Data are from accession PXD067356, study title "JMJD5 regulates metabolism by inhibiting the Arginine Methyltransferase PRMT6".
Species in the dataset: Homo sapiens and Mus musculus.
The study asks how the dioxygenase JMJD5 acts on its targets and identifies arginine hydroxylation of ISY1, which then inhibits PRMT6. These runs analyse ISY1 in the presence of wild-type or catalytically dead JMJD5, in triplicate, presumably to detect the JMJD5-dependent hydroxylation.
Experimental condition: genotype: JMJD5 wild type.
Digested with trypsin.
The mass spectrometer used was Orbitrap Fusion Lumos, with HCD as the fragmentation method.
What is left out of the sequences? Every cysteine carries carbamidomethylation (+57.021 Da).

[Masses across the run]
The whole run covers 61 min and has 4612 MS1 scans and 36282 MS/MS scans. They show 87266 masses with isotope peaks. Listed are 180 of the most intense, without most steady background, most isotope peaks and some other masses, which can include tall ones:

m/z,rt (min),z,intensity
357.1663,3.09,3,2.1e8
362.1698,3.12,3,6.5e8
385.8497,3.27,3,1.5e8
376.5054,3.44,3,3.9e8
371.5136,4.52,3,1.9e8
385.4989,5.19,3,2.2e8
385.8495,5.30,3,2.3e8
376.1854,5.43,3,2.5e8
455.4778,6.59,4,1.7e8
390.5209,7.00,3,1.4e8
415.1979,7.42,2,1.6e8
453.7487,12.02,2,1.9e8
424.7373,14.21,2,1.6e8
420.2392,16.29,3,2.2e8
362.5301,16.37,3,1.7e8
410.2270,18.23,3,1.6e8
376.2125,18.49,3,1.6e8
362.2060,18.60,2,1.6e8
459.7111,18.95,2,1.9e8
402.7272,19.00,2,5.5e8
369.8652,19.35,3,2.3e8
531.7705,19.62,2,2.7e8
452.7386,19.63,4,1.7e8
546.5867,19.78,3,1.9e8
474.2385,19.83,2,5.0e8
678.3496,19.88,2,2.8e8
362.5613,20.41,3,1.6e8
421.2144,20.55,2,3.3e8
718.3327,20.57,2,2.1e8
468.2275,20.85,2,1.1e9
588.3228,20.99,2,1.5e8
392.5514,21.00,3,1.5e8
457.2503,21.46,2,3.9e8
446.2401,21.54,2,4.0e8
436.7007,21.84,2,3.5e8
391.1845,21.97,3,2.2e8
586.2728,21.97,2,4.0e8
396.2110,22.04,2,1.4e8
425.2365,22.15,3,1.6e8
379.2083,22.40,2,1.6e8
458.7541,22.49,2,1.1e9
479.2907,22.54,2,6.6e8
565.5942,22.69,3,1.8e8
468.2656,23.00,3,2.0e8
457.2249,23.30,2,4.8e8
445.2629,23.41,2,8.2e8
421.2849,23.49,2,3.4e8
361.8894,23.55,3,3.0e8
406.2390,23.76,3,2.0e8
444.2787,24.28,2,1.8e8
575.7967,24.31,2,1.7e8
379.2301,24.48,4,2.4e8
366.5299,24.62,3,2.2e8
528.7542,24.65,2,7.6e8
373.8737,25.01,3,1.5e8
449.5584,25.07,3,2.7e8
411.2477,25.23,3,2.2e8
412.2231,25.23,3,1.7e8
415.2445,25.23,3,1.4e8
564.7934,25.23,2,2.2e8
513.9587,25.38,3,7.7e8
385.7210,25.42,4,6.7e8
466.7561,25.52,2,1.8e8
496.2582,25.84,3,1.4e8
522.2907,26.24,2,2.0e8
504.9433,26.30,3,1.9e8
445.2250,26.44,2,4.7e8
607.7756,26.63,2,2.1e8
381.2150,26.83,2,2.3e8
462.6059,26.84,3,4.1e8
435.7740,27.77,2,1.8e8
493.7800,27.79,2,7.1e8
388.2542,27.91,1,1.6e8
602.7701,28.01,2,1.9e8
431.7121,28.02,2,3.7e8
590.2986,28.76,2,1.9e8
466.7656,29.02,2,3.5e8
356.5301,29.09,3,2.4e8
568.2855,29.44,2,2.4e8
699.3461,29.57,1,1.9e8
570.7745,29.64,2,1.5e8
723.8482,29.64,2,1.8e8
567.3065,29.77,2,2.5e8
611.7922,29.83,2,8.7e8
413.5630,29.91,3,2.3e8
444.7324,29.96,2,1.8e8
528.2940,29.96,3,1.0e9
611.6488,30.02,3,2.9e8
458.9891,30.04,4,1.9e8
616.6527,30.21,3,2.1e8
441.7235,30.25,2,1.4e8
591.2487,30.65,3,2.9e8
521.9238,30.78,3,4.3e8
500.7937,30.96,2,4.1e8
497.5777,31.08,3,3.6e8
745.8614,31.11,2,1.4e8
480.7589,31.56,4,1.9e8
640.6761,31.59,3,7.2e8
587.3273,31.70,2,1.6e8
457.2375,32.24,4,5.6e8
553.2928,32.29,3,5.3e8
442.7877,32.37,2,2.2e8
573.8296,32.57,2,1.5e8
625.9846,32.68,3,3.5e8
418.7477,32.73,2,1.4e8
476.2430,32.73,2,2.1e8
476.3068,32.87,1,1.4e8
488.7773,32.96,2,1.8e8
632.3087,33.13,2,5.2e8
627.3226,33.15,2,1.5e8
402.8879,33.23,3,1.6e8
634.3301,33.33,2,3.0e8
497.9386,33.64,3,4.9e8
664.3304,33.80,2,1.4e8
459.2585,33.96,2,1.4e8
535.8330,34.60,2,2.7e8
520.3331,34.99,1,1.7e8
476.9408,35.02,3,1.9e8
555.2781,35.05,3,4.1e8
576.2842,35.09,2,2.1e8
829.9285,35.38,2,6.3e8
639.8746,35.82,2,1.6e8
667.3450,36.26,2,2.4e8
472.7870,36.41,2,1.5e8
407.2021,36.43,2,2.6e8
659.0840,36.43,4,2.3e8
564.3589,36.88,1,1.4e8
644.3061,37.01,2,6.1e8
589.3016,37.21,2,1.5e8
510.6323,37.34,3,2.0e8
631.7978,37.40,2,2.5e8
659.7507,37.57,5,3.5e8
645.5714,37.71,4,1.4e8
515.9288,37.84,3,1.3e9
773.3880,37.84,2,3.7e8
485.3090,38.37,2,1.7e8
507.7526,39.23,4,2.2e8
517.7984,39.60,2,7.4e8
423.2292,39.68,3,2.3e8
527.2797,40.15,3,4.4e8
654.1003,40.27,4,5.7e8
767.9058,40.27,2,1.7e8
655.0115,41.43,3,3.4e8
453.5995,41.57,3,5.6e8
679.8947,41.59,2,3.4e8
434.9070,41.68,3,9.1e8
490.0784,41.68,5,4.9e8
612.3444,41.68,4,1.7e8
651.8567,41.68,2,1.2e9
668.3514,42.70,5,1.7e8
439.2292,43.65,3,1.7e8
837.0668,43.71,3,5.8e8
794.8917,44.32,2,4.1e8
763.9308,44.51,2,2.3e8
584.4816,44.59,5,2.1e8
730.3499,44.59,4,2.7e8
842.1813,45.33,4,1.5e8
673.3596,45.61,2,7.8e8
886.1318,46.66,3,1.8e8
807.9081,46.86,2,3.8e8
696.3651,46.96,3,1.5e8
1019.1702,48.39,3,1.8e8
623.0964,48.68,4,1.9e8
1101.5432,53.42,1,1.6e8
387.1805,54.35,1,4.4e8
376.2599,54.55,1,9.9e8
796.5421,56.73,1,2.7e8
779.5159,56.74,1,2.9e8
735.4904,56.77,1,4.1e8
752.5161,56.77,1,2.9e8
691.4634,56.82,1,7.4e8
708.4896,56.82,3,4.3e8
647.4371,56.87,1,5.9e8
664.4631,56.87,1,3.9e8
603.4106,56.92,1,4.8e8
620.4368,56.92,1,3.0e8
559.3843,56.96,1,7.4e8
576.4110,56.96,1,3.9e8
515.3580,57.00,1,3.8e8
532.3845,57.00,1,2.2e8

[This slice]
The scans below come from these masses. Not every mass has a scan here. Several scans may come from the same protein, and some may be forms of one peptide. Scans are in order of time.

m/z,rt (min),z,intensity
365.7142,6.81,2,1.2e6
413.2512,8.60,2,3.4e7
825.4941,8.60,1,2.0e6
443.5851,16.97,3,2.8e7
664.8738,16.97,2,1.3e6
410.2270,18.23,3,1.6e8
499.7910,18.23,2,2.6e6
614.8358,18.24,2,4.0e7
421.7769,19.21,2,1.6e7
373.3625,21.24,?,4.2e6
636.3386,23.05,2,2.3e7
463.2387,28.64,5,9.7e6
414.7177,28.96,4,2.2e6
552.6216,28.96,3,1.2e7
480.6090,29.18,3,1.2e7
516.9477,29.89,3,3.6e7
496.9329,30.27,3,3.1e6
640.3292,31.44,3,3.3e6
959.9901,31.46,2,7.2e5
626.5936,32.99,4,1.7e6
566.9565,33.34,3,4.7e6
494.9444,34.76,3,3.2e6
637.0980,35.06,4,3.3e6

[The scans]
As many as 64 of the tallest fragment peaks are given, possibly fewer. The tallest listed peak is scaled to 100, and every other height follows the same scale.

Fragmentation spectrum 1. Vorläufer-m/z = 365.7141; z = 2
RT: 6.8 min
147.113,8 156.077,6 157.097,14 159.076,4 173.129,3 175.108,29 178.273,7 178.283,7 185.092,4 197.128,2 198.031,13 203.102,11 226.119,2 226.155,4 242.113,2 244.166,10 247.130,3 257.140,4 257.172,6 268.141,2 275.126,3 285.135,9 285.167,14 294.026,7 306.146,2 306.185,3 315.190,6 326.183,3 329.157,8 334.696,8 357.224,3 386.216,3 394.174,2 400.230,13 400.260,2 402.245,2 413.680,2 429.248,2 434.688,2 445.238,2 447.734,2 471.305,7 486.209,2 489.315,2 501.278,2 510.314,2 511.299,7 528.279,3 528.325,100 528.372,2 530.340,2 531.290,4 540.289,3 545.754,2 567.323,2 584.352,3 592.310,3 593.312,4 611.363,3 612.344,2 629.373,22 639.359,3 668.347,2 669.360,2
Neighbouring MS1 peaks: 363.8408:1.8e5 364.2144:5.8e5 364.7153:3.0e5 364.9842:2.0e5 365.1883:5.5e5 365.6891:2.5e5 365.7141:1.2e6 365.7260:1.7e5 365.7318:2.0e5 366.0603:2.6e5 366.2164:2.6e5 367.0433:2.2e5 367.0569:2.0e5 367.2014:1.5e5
Peptide matches:
* TTGARPK	confident, 99%
Peak identities:
  147.113 y1+
  244.166 y2+
  471.305 y4+
  528.325 y5+
  629.373 y6+
  315.190 y6++
  203.102 b2+
  226.155 y2-H2O+
  511.299 y5-NH3+
  611.363 y6-H2O+
  612.344 y6-NH3+
  306.185 y6-H2O++
  185.092 b2-H2O+
  242.113 b3-H2O+
  175.108 a2+
  159.076 int. TG
  285.167 int. GAR
  386.216 int. TGAR

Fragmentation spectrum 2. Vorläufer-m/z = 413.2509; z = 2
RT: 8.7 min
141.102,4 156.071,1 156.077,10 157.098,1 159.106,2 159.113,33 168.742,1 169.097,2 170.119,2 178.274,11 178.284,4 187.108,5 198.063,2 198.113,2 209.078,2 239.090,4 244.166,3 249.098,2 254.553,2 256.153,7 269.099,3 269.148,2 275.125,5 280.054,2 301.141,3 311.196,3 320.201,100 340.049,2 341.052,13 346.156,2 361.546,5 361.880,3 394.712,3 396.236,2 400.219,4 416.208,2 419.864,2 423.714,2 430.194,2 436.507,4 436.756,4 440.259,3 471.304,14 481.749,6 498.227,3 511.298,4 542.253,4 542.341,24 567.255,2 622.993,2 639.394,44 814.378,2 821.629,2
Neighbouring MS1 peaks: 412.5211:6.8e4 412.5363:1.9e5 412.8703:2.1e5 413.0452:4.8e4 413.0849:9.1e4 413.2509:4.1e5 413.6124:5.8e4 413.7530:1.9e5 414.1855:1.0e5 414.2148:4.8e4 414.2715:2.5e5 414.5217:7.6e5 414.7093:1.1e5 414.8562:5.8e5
Peptide matches:
* SVPAARPK	probable, 95%
Peak identities:
  244.166 y2+
  471.304 y4+
  542.341 y5+
  639.394 y6+
  320.201 y6++
  187.108 b2+
  169.097 b2-H2O+
  159.113 a2+
  396.236 int. PAAR

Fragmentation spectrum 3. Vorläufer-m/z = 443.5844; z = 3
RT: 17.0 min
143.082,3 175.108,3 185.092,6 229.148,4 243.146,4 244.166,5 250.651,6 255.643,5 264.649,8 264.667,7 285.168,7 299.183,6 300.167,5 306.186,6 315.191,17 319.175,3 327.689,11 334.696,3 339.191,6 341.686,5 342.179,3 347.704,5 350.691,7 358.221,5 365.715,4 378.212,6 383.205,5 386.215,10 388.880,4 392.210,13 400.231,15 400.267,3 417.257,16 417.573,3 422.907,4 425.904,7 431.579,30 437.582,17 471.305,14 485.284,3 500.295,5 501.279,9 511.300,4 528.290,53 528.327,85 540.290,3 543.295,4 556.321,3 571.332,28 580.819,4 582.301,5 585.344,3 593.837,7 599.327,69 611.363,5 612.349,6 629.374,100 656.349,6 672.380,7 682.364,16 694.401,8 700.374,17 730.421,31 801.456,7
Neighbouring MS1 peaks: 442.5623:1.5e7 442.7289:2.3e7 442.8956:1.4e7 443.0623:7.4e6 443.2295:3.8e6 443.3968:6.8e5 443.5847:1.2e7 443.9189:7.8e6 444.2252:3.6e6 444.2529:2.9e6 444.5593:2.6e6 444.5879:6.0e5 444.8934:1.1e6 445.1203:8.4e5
Against scan 1, this peptide measures about 598.32 Da heavier. Recurring here: that scan's y2+, y4+, y5+, y6+ and y6++.
Peptide matches:
* [Carbamyl]-VRTQATTGARPK	probable, 90%
Peak identities:
  244.166 y2+
  400.267 y3+
  471.305 y4+
  528.327 y5+
  264.667 y5++
  629.374 y6+
  315.191 y6++
  730.421 y7+
  365.715 y7++
  801.456 y8+
  593.837 y11++
  143.082 b1+
  299.183 b2+
  400.231 b3+
  528.290 b4+
  264.649 b4++
  599.327 b5+
  300.167 b5++
  700.374 b6+
  350.691 b6++
  543.295 b10++
  511.300 y5-NH3+
  611.363 y6-H2O+
  612.349 y6-NH3+
  306.186 y6-H2O++
  383.205 b3-NH3+
  255.643 b4-H2O++
  582.301 b5-NH3+
  682.364 b6-H2O+
  341.686 b6-H2O++
  342.179 b6-NH3++
  392.210 b7-H2O++
  500.295 a4+
  571.332 a5+
  672.380 a6+
  437.582 precursor-H2O+++
  285.168 int. GAR
  386.215 int. RTQ

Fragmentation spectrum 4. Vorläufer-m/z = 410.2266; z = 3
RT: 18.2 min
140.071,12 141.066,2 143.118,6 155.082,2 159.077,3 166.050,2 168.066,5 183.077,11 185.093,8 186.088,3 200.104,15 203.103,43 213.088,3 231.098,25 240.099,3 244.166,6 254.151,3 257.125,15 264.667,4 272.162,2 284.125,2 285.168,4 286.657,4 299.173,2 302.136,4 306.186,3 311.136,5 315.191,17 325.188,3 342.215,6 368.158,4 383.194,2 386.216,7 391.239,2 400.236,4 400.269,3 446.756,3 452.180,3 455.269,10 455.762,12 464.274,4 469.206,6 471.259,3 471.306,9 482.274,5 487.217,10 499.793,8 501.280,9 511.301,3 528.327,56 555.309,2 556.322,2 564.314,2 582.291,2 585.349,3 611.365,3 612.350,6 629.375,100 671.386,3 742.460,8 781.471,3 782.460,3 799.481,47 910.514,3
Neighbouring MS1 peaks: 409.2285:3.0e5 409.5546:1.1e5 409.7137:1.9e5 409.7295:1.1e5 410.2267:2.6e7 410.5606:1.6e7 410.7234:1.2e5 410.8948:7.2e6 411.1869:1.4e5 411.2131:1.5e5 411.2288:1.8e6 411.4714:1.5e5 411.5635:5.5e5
Peptide matches:
* TEAQGITGARPK	confident, 99%
Peak identities:
  244.166 y2+
  400.269 y3+
  471.306 y4+
  528.327 y5+
  264.667 y5++
  629.375 y6+
  315.191 y6++
  742.460 y7+
  799.481 y8+
  464.274 y9++
  499.793 y10++
  564.314 y11++
  231.098 b2+
  302.136 b3+
  487.217 b5+
  511.301 y5-NH3+
  611.365 y6-H2O+
  612.350 y6-NH3+
  306.186 y6-H2O++
  781.471 y8-H2O+
  782.460 y8-NH3+
  391.239 y8-H2O++
  910.514 y9-NH3+
  455.269 y9-H2O++
  455.762 y9-NH3++
  555.309 y11-H2O++
  213.088 b2-H2O+
  284.125 b3-H2O+
  469.206 b5-H2O+
  582.291 b6-H2O+
  203.103 a2+
  141.066 int. TG-H2O
  159.077 int. TG
  186.088 int. QG
  200.104 int. AQ
  254.151 int. GIT-H2O
  257.125 int. AQG
  272.162 int. GIT
  285.168 int. GAR
  299.173 int. QGI
  386.216 int. TGAR

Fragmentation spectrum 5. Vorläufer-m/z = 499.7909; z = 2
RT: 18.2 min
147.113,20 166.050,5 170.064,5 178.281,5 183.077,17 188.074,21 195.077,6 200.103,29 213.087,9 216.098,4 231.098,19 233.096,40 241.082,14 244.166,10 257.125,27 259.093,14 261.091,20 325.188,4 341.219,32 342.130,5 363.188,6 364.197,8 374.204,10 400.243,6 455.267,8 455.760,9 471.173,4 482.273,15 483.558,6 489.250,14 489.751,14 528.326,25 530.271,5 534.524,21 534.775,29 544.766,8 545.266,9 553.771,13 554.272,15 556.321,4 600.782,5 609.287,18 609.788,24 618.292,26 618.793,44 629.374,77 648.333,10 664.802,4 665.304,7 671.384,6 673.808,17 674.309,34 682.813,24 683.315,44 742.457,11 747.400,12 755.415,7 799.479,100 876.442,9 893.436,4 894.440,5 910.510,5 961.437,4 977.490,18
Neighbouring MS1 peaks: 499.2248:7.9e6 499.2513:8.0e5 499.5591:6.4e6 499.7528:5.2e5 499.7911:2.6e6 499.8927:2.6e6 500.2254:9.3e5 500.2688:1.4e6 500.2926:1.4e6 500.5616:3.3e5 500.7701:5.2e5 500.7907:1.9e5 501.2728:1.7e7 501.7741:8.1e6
Against scan 4, the neutral mass is about 230.09 Da lighter. The two peak together, so the shorter may have broken off the longer in the ion source. Shared peaks include that scan's y2+, y5+, y6+, y7+ and y8+. Moved by the same mass: scan 4's b5+ to 257.125 (b3+ here).
Peptide matches:
* AQGITGARPK	confident, 99%
Peak identities:
  147.113 y1+
  244.166 y2+
  528.326 y5+
  629.374 y6+
  742.457 y7+
  799.479 y8+
  400.243 y8++
  200.103 b2+
  257.125 b3+
  755.415 b8+
  910.510 y9-NH3+
  455.267 y9-H2O++
  455.760 y9-NH3++
  183.077 b2-NH3+

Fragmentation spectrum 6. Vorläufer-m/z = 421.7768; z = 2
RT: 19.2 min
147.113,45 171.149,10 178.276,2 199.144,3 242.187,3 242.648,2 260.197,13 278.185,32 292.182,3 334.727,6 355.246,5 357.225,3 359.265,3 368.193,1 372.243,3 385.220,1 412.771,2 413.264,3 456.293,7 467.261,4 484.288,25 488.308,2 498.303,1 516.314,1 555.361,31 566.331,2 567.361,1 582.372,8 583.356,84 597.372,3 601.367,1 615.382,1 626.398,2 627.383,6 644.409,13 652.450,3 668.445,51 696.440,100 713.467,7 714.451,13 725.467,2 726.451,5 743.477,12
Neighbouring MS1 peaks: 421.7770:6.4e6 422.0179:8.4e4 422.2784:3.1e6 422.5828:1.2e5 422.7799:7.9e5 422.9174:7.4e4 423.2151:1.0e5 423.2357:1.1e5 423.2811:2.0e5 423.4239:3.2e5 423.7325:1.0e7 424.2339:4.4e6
Peptide matches:
* VVREVLK	confident, 99%
Peak identities:
  147.113 y1+
  260.197 y2+
  359.265 y3+
  488.308 y4+
  644.409 y5+
  743.477 y6+
  372.243 y6++
  199.144 b2+
  355.246 b3+
  484.288 b4+
  242.648 b4++
  583.356 b5+
  292.182 b5++
  696.440 b6+
  242.187 y2-H2O+
  626.398 y5-H2O+
  627.383 y5-NH3+
  725.467 y6-H2O+
  726.451 y6-NH3+
  467.261 b4-NH3+
  566.331 b5-NH3+
  171.149 a2+
  456.293 a4+
  555.361 a5+
  668.445 a6+
  412.771 precursor-H2O++
  413.264 precursor-NH3++
  385.220 int. VRE
  498.303 int. REVL

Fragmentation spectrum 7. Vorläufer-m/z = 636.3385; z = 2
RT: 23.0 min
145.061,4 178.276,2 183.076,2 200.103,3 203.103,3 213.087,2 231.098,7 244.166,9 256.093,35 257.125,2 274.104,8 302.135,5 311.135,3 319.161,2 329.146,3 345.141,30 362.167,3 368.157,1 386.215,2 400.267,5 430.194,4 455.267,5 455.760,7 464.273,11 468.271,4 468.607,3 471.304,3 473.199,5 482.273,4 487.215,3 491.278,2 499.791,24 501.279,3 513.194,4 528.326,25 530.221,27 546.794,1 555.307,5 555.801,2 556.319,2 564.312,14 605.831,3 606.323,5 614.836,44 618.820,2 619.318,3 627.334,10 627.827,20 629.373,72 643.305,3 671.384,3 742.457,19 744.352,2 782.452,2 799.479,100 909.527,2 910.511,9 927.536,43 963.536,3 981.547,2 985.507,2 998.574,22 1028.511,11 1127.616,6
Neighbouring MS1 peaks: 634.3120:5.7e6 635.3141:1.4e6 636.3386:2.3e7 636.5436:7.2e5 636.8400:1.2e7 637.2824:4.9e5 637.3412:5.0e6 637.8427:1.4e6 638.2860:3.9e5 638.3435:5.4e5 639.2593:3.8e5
Against scan 4, the neutral mass is about 43.00 Da heavier. Recurring here: scan 4's y4+, y5+, y6+, y7+, y8+, y9++, y10++ and y11++. Moved by the same mass: that scan's b2+ to 274.104, b3+ to 345.141, b5+ to 530.221.
Peptide matches:
* [Carbamyl]-TEAQGITGARPK	probable, 90%
Peak identities:
  244.166 y2+
  400.267 y3+
  471.304 y4+
  528.326 y5+
  629.373 y6+
  742.457 y7+
  799.479 y8+
  927.536 y9+
  464.273 y9++
  998.574 y10+
  499.791 y10++
  1127.616 y11+
  564.312 y11++
  145.061 b1+
  274.104 b2+
  345.141 b3+
  473.199 b4+
  530.221 b5+
  643.305 b6+
  744.352 b7+
  1028.511 b10+
  782.452 y8-NH3+
  909.527 y9-H2O+
  910.511 y9-NH3+
  455.267 y9-H2O++
  455.760 y9-NH3++
  981.547 y10-NH3+
  491.278 y10-NH3++
  555.307 y11-H2O++
  555.801 y11-NH3++
  256.093 b2-H2O+
  513.194 b5-NH3+
  627.334 precursor-H2O++
  627.827 precursor-NH3++
  200.103 int. AQ
  257.125 int. AQG
  311.135 int. EAQ-H2O
  329.146 int. EAQ
  386.215 int. TGAR

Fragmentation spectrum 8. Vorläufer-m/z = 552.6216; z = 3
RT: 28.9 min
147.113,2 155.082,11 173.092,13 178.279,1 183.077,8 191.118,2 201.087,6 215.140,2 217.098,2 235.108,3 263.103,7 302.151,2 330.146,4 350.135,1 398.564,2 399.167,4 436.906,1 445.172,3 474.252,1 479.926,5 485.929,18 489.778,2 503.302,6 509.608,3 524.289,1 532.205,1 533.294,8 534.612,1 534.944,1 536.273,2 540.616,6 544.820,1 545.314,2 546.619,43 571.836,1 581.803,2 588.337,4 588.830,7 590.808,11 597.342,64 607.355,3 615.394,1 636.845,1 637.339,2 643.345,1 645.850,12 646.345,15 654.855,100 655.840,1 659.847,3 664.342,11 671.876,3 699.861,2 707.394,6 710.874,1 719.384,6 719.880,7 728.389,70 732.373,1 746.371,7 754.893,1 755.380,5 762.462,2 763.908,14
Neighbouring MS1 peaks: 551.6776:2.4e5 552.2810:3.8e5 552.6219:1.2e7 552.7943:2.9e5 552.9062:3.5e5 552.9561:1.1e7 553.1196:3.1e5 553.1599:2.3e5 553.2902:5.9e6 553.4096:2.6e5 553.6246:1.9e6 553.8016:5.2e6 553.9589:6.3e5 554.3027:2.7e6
Peptide matches:
* EAFDSTSRFARLQK	confident, 99%
Peak identities:
  147.113 y1+
  615.394 y5+
  762.462 y6+
  503.302 y8++
  597.342 y10++
  654.855 y11++
  436.906 y11+++
  728.389 y12++
  485.929 y12+++
  763.908 y13++
  509.608 y13+++
  201.087 b2+
  755.380 b13++
  544.820 y9-H2O++
  545.314 y9-NH3++
  588.337 y10-H2O++
  588.830 y10-NH3++
  645.850 y11-H2O++
  646.345 y11-NH3++
  719.384 y12-H2O++
  719.880 y12-NH3++
  183.077 b2-H2O+
  330.146 b3-H2O+
  445.172 b4-H2O+
  532.205 b5-H2O+
  746.371 b13-H2O++
  173.092 a2+
  546.619 precursor-H2O+++
  235.108 int. FD-CO
  263.103 int. FD
  350.135 int. FDS

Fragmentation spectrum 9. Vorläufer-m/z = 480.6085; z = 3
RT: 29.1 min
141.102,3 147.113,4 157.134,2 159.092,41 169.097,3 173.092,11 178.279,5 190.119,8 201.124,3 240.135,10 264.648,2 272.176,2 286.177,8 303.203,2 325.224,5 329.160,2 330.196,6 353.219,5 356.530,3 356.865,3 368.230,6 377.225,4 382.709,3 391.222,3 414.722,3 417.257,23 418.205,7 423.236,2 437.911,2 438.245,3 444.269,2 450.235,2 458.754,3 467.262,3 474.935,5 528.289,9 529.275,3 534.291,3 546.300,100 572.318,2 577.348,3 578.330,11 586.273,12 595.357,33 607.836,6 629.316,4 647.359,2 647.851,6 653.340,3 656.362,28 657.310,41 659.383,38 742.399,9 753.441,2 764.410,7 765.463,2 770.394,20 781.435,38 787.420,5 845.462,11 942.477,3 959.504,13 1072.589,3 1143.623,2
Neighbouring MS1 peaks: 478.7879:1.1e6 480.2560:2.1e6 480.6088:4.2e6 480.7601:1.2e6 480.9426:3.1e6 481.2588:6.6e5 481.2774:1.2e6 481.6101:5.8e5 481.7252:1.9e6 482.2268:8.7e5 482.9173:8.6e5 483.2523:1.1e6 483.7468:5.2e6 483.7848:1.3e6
Peptide matches:
* KPAAINWIEGRGK	confident, 99%
Peak identities:
  147.113 y1+
  417.257 y4+
  546.300 y5+
  659.383 y6+
  330.196 y6++
  845.462 y7+
  423.236 y7++
  959.504 y8+
  1072.589 y9+
  1143.623 y10+
  572.318 y10++
  607.836 y11++
  656.362 y12++
  437.911 y12+++
  368.230 b4+
  595.357 b6+
  781.435 b7+
  391.222 b7++
  647.359 b12++
  528.289 y5-H2O+
  529.275 y5-NH3+
  264.648 y5-H2O++
  414.722 y7-NH3++
  942.477 y8-NH3+
  647.851 y12-NH3++
  577.348 b6-H2O+
  578.330 b6-NH3+
  764.410 b7-NH3+
  382.709 b7-NH3++
  753.441 a7+
  474.935 precursor-NH3+++
  141.102 int. PA-CO
  169.097 int. PA
  240.135 int. PAA
  353.219 int. PAAI
  467.262 int. PAAIN
  653.340 int. PAAINW
  159.092 Imm-W
  438.245 y12+++ isotope

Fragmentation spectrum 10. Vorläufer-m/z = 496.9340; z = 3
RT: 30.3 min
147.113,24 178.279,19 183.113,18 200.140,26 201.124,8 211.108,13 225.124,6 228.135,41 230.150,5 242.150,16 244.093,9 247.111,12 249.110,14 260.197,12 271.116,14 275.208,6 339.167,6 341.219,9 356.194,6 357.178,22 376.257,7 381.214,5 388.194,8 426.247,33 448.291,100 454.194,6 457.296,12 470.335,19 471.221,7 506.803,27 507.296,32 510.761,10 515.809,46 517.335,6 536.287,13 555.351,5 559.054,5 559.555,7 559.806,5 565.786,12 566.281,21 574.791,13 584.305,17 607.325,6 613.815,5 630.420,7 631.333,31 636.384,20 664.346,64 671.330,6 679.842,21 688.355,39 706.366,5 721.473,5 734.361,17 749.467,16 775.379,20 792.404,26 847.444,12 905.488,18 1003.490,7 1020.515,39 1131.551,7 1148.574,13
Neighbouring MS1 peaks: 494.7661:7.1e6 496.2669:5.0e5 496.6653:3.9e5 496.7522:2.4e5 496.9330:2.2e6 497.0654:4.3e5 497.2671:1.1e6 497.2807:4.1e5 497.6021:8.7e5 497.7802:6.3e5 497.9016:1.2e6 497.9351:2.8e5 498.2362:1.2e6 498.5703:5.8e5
Peptide matches:
* INLQDLQGACTKK	confident, 99%
Peak identities:
  147.113 y1+
  275.208 y2+
  376.257 y3+
  536.287 y4+
  607.325 y5+
  664.346 y6+
  792.404 y7+
  905.488 y8+
  1020.515 y9+
  510.761 y9++
  1148.574 y10+
  574.791 y10++
  631.333 y11++
  688.355 y12++
  228.135 b2+
  341.219 b3+
  584.305 b5+
  775.379 y7-NH3+
  388.194 y7-NH3++
  1003.490 y9-NH3+
  1131.551 y10-NH3+
  565.786 y10-H2O++
  566.281 y10-NH3++
  679.842 y12-NH3++
  211.108 b2-NH3+
  200.140 a2+
  230.150 int. TK
  242.150 int. LQ
  244.093 int. QD
  356.194 int. NLQ
  357.178 int. LQD
  471.221 int. NLQD

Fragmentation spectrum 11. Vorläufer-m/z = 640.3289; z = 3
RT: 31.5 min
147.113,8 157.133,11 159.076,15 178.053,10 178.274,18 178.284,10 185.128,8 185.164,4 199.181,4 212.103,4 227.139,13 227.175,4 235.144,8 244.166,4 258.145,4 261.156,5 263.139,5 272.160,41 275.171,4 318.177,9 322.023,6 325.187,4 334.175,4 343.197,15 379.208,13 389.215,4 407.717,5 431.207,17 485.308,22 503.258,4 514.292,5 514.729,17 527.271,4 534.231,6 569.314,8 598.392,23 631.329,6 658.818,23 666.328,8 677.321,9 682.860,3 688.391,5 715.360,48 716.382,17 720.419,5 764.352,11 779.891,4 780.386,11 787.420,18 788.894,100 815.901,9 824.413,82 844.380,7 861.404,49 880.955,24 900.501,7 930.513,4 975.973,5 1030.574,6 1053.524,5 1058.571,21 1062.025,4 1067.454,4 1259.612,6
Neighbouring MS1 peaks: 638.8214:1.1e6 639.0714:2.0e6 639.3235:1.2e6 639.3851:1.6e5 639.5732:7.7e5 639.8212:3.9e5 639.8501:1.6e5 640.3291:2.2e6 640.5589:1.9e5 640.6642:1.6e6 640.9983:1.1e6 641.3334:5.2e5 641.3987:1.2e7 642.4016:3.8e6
Peptide matches:
* SALAFLNRGQPSSSNAGNK	confident, 99%
Peak identities:
  147.113 y1+
  261.156 y2+
  318.177 y3+
  389.215 y4+
  503.258 y5+
  677.321 y7+
  764.352 y8+
  861.404 y9+
  431.207 y9++
  658.818 y13++
  715.360 y14++
  788.894 y15++
  824.413 y16++
  880.955 y17++
  159.076 b2+
  272.160 b3+
  343.197 b4+
  930.513 b9+
  1058.571 b10+
  844.380 y9-NH3+
  779.891 y15-H2O++
  780.386 y15-NH3++
  815.901 y16-NH3++
  325.187 b4-H2O+
  569.314 b11-H2O++
  244.166 a3+
  1030.574 a10+
  157.133 int. AL-CO
  185.128 int. AL

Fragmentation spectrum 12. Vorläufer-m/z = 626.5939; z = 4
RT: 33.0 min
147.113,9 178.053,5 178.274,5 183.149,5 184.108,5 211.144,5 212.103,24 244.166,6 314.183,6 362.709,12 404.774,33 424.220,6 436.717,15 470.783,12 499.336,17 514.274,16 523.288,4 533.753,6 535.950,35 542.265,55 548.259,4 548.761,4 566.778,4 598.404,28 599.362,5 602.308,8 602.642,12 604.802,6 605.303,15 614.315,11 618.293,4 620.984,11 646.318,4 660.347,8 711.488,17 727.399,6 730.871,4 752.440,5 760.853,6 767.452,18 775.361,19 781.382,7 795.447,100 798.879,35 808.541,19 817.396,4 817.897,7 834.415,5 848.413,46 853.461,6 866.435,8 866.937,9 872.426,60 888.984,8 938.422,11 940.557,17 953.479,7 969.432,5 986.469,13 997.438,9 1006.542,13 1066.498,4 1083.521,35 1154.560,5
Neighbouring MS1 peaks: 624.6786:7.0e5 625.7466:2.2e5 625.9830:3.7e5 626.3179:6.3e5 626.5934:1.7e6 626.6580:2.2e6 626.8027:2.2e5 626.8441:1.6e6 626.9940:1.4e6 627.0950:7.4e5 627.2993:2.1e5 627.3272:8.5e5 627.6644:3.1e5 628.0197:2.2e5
Peptide matches:
* KAGEEVIAGPEREN[Deamidated]DVPLVVRPK	likely, 80%
Peak identities:
  147.113 y1+
  244.166 y2+
  499.336 y4+
  598.404 y5+
  711.488 y6+
  808.541 y7+
  404.774 y7++
  853.461 y15++
  888.984 y16++
  614.315 b6+
  727.399 b7+
  798.879 b15++
  848.413 b16++
  953.479 b18++

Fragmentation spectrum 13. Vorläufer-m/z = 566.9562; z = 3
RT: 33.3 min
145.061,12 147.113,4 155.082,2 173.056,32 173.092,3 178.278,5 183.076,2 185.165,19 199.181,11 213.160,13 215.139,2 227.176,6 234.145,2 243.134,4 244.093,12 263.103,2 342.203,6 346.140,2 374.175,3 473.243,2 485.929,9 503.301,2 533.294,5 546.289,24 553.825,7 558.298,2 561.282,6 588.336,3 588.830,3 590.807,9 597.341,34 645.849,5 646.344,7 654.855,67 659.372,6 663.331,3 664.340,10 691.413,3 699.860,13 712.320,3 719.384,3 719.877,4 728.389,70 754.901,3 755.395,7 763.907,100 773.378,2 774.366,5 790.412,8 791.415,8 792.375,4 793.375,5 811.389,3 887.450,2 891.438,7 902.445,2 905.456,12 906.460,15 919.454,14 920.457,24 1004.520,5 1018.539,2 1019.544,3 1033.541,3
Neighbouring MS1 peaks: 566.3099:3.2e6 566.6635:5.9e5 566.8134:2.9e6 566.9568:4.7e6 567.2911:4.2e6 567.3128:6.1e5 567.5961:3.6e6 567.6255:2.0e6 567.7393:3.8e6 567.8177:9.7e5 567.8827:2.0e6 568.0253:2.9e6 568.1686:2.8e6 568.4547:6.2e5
Against scan 8, the neutral mass is about 43.00 Da heavier. Shared peaks include that scan's y1+, y8++, y10++, y11++, y12++, y12+++ and y13++. Shifted by that mass: that scan's b2+ to 244.093.
Peptide matches:
* [Carbamyl]-EAFDSTSRFARLQK	probable, 90%
Peak identities:
  147.113 y1+
  503.301 y8++
  553.825 y9++
  597.341 y10++
  654.855 y11++
  728.389 y12++
  485.929 y12+++
  763.907 y13++
  173.056 b1+
  244.093 b2+
  588.336 y10-H2O++
  588.830 y10-NH3++
  645.849 y11-H2O++
  646.344 y11-NH3++
  719.384 y12-H2O++
  719.877 y12-NH3++
  754.901 y13-H2O++
  755.395 y13-NH3++
  145.061 a1+
  561.282 precursor-NH3+++
  263.103 int. FD

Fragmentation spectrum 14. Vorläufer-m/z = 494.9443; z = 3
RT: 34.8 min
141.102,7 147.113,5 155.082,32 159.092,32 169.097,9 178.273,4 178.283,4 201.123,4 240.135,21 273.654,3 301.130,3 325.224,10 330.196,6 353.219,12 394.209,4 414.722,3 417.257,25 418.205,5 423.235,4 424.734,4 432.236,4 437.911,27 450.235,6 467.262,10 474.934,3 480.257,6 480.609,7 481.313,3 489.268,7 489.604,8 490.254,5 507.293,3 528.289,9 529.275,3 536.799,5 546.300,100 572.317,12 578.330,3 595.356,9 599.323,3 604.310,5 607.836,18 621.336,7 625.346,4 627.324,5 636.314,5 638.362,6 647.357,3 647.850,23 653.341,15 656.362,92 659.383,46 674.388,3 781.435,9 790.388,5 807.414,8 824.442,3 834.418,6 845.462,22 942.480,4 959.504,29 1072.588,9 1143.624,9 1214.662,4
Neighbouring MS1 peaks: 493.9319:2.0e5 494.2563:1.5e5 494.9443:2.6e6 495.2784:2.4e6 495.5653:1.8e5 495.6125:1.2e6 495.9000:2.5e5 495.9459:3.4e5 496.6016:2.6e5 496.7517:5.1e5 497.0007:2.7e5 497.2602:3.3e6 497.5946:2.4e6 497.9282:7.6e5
Compared with scan 9, the neutral mass is about 43.01 Da heavier. The peaks in common include that scan's y7++, y8+, y9+, y10+, y10++, y11++, y12++ and y12+++. Moved by the same mass: that scan's b6+ to 638.362, b7+ to 824.442.
Peptide matches:
* [Carbamyl]-KPAAINWIEGRGK	probable, 90%
Peak identities:
  147.113 y1+
  417.257 y4+
  546.300 y5+
  273.654 y5++
  659.383 y6+
  330.196 y6++
  845.462 y7+
  423.235 y7++
  959.504 y8+
  480.257 y8++
  1072.588 y9+
  536.799 y9++
  1143.624 y10+
  572.317 y10++
  1214.662 y11+
  607.836 y11++
  656.362 y12++
  437.911 y12+++
  638.362 b6+
  824.442 b7+
  528.289 y5-H2O+
  529.275 y5-NH3+
  414.722 y7-NH3++
  942.480 y8-NH3+
  599.323 y11-NH3++
  647.357 y12-H2O++
  647.850 y12-NH3++
  394.209 b4-NH3+
  507.293 b5-NH3+
  621.336 b6-NH3+
  807.414 b7-NH3+
  489.268 precursor-NH3+++
  141.102 int. PA-CO
  169.097 int. PA
  240.135 int. PAA
  301.130 int. NW
  353.219 int. PAAI
  467.262 int. PAAIN
  653.341 int. PAAINW
  159.092 Imm-W
  489.604 precursor-NH3+++ isotope

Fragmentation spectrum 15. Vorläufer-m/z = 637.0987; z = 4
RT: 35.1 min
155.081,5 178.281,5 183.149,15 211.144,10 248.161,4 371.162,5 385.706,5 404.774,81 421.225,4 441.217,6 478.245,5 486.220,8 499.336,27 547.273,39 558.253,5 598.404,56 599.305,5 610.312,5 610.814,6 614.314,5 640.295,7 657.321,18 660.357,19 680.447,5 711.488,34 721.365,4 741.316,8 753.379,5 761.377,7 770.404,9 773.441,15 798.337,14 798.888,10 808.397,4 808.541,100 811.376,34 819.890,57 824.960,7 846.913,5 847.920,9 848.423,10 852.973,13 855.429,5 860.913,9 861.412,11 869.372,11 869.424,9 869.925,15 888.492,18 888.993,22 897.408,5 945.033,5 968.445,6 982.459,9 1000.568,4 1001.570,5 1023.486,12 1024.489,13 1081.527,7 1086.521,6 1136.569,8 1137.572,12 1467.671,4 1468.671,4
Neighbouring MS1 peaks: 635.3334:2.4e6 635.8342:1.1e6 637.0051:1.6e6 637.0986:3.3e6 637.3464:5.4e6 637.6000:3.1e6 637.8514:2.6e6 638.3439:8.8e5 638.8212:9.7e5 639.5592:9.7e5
Peptide matches:
* [Carbamyl]-KAGEEVIAGPERENDVPLVVRPK	unlikely, 35%
Peak identities:
  499.336 y4+
  598.404 y5+
  711.488 y6+
  808.541 y7+
  404.774 y7++
  852.973 y15++
  888.492 y16++
  945.033 y17++
  558.253 b5+
  657.321 b6+
  770.404 b7+
  385.706 b7++
  421.225 b8++
  819.890 b15++
  869.424 b16++
  640.295 b6-NH3+
  753.379 b7-NH3+
  441.217 b9-NH3++
  811.376 b15-NH3++
  860.913 b16-NH3++
  155.081 int. GP
  183.149 int. PL-CO
  211.144 int. PL
  741.316 int. PEREND
  861.412 b16-NH3++ isotope
  869.925 b16++ isotope
  888.993 y16++ isotope

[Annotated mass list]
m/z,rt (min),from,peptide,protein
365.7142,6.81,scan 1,TTGARPK,GPRASP2 (or a close relative)
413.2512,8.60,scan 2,SVPAARPK,GPRASP2
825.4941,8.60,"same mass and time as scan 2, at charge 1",SVPAARPK,GPRASP2
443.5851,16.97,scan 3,[Carbamyl]-VRTQATTGARPK,GPRASP2
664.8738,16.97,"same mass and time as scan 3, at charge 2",[Carbamyl]-VRTQATTGARPK,GPRASP2
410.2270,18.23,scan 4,TEAQGITGARPK,GPRASP2
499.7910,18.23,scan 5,AQGITGARPK,GPRASP2
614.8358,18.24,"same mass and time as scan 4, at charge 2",TEAQGITGARPK,GPRASP2
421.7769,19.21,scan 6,VVREVLK,HMGCR
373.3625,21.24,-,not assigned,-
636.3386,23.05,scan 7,[Carbamyl]-TEAQGITGARPK,GPRASP2
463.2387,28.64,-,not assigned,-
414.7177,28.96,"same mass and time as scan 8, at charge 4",EAFDSTSRFARLQK,HMGCR
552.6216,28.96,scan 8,EAFDSTSRFARLQK,HMGCR
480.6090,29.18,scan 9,KPAAINWIEGRGK,HMGCR
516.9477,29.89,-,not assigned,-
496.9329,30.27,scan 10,INLQDLQGACTKK,HMGCR
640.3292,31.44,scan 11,SALAFLNRGQPSSSNAGNK,RACGAP1
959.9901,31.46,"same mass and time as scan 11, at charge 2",SALAFLNRGQPSSSNAGNK,RACGAP1
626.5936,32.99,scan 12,KAGEEVIAGPEREN[Deamidated]DVPLVVRPK (uncertain),"GPRASP2, if the peptide is right"
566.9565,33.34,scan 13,[Carbamyl]-EAFDSTSRFARLQK,HMGCR
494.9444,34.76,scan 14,[Carbamyl]-KPAAINWIEGRGK,HMGCR
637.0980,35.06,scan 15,[Carbamyl]-KAGEEVIAGPERENDVPLVVRPK (only a guess),"GPRASP2, if the peptide is right"

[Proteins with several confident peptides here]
- Scans 1, 2, 3, 4, 5 and 7: 5 peptides of G-protein coupled receptor-associated sorting protein 2 (GPRASP2, Q96D09). These scans cover residues 40-51, 56-63 and 88-99 of its 838 residues. 1 of the peptides could also come from a close relative. Scans 12 and 15 may belong here too.
- Scans 6, 8, 9, 10, 13 and 14: 4 peptides of 3-hydroxy-3-methylglutaryl-coenzyme A reductase (HMGCR, P04035). These scans cover residues 620-633, 692-704, 716-722 and 874-886 of its 888 residues.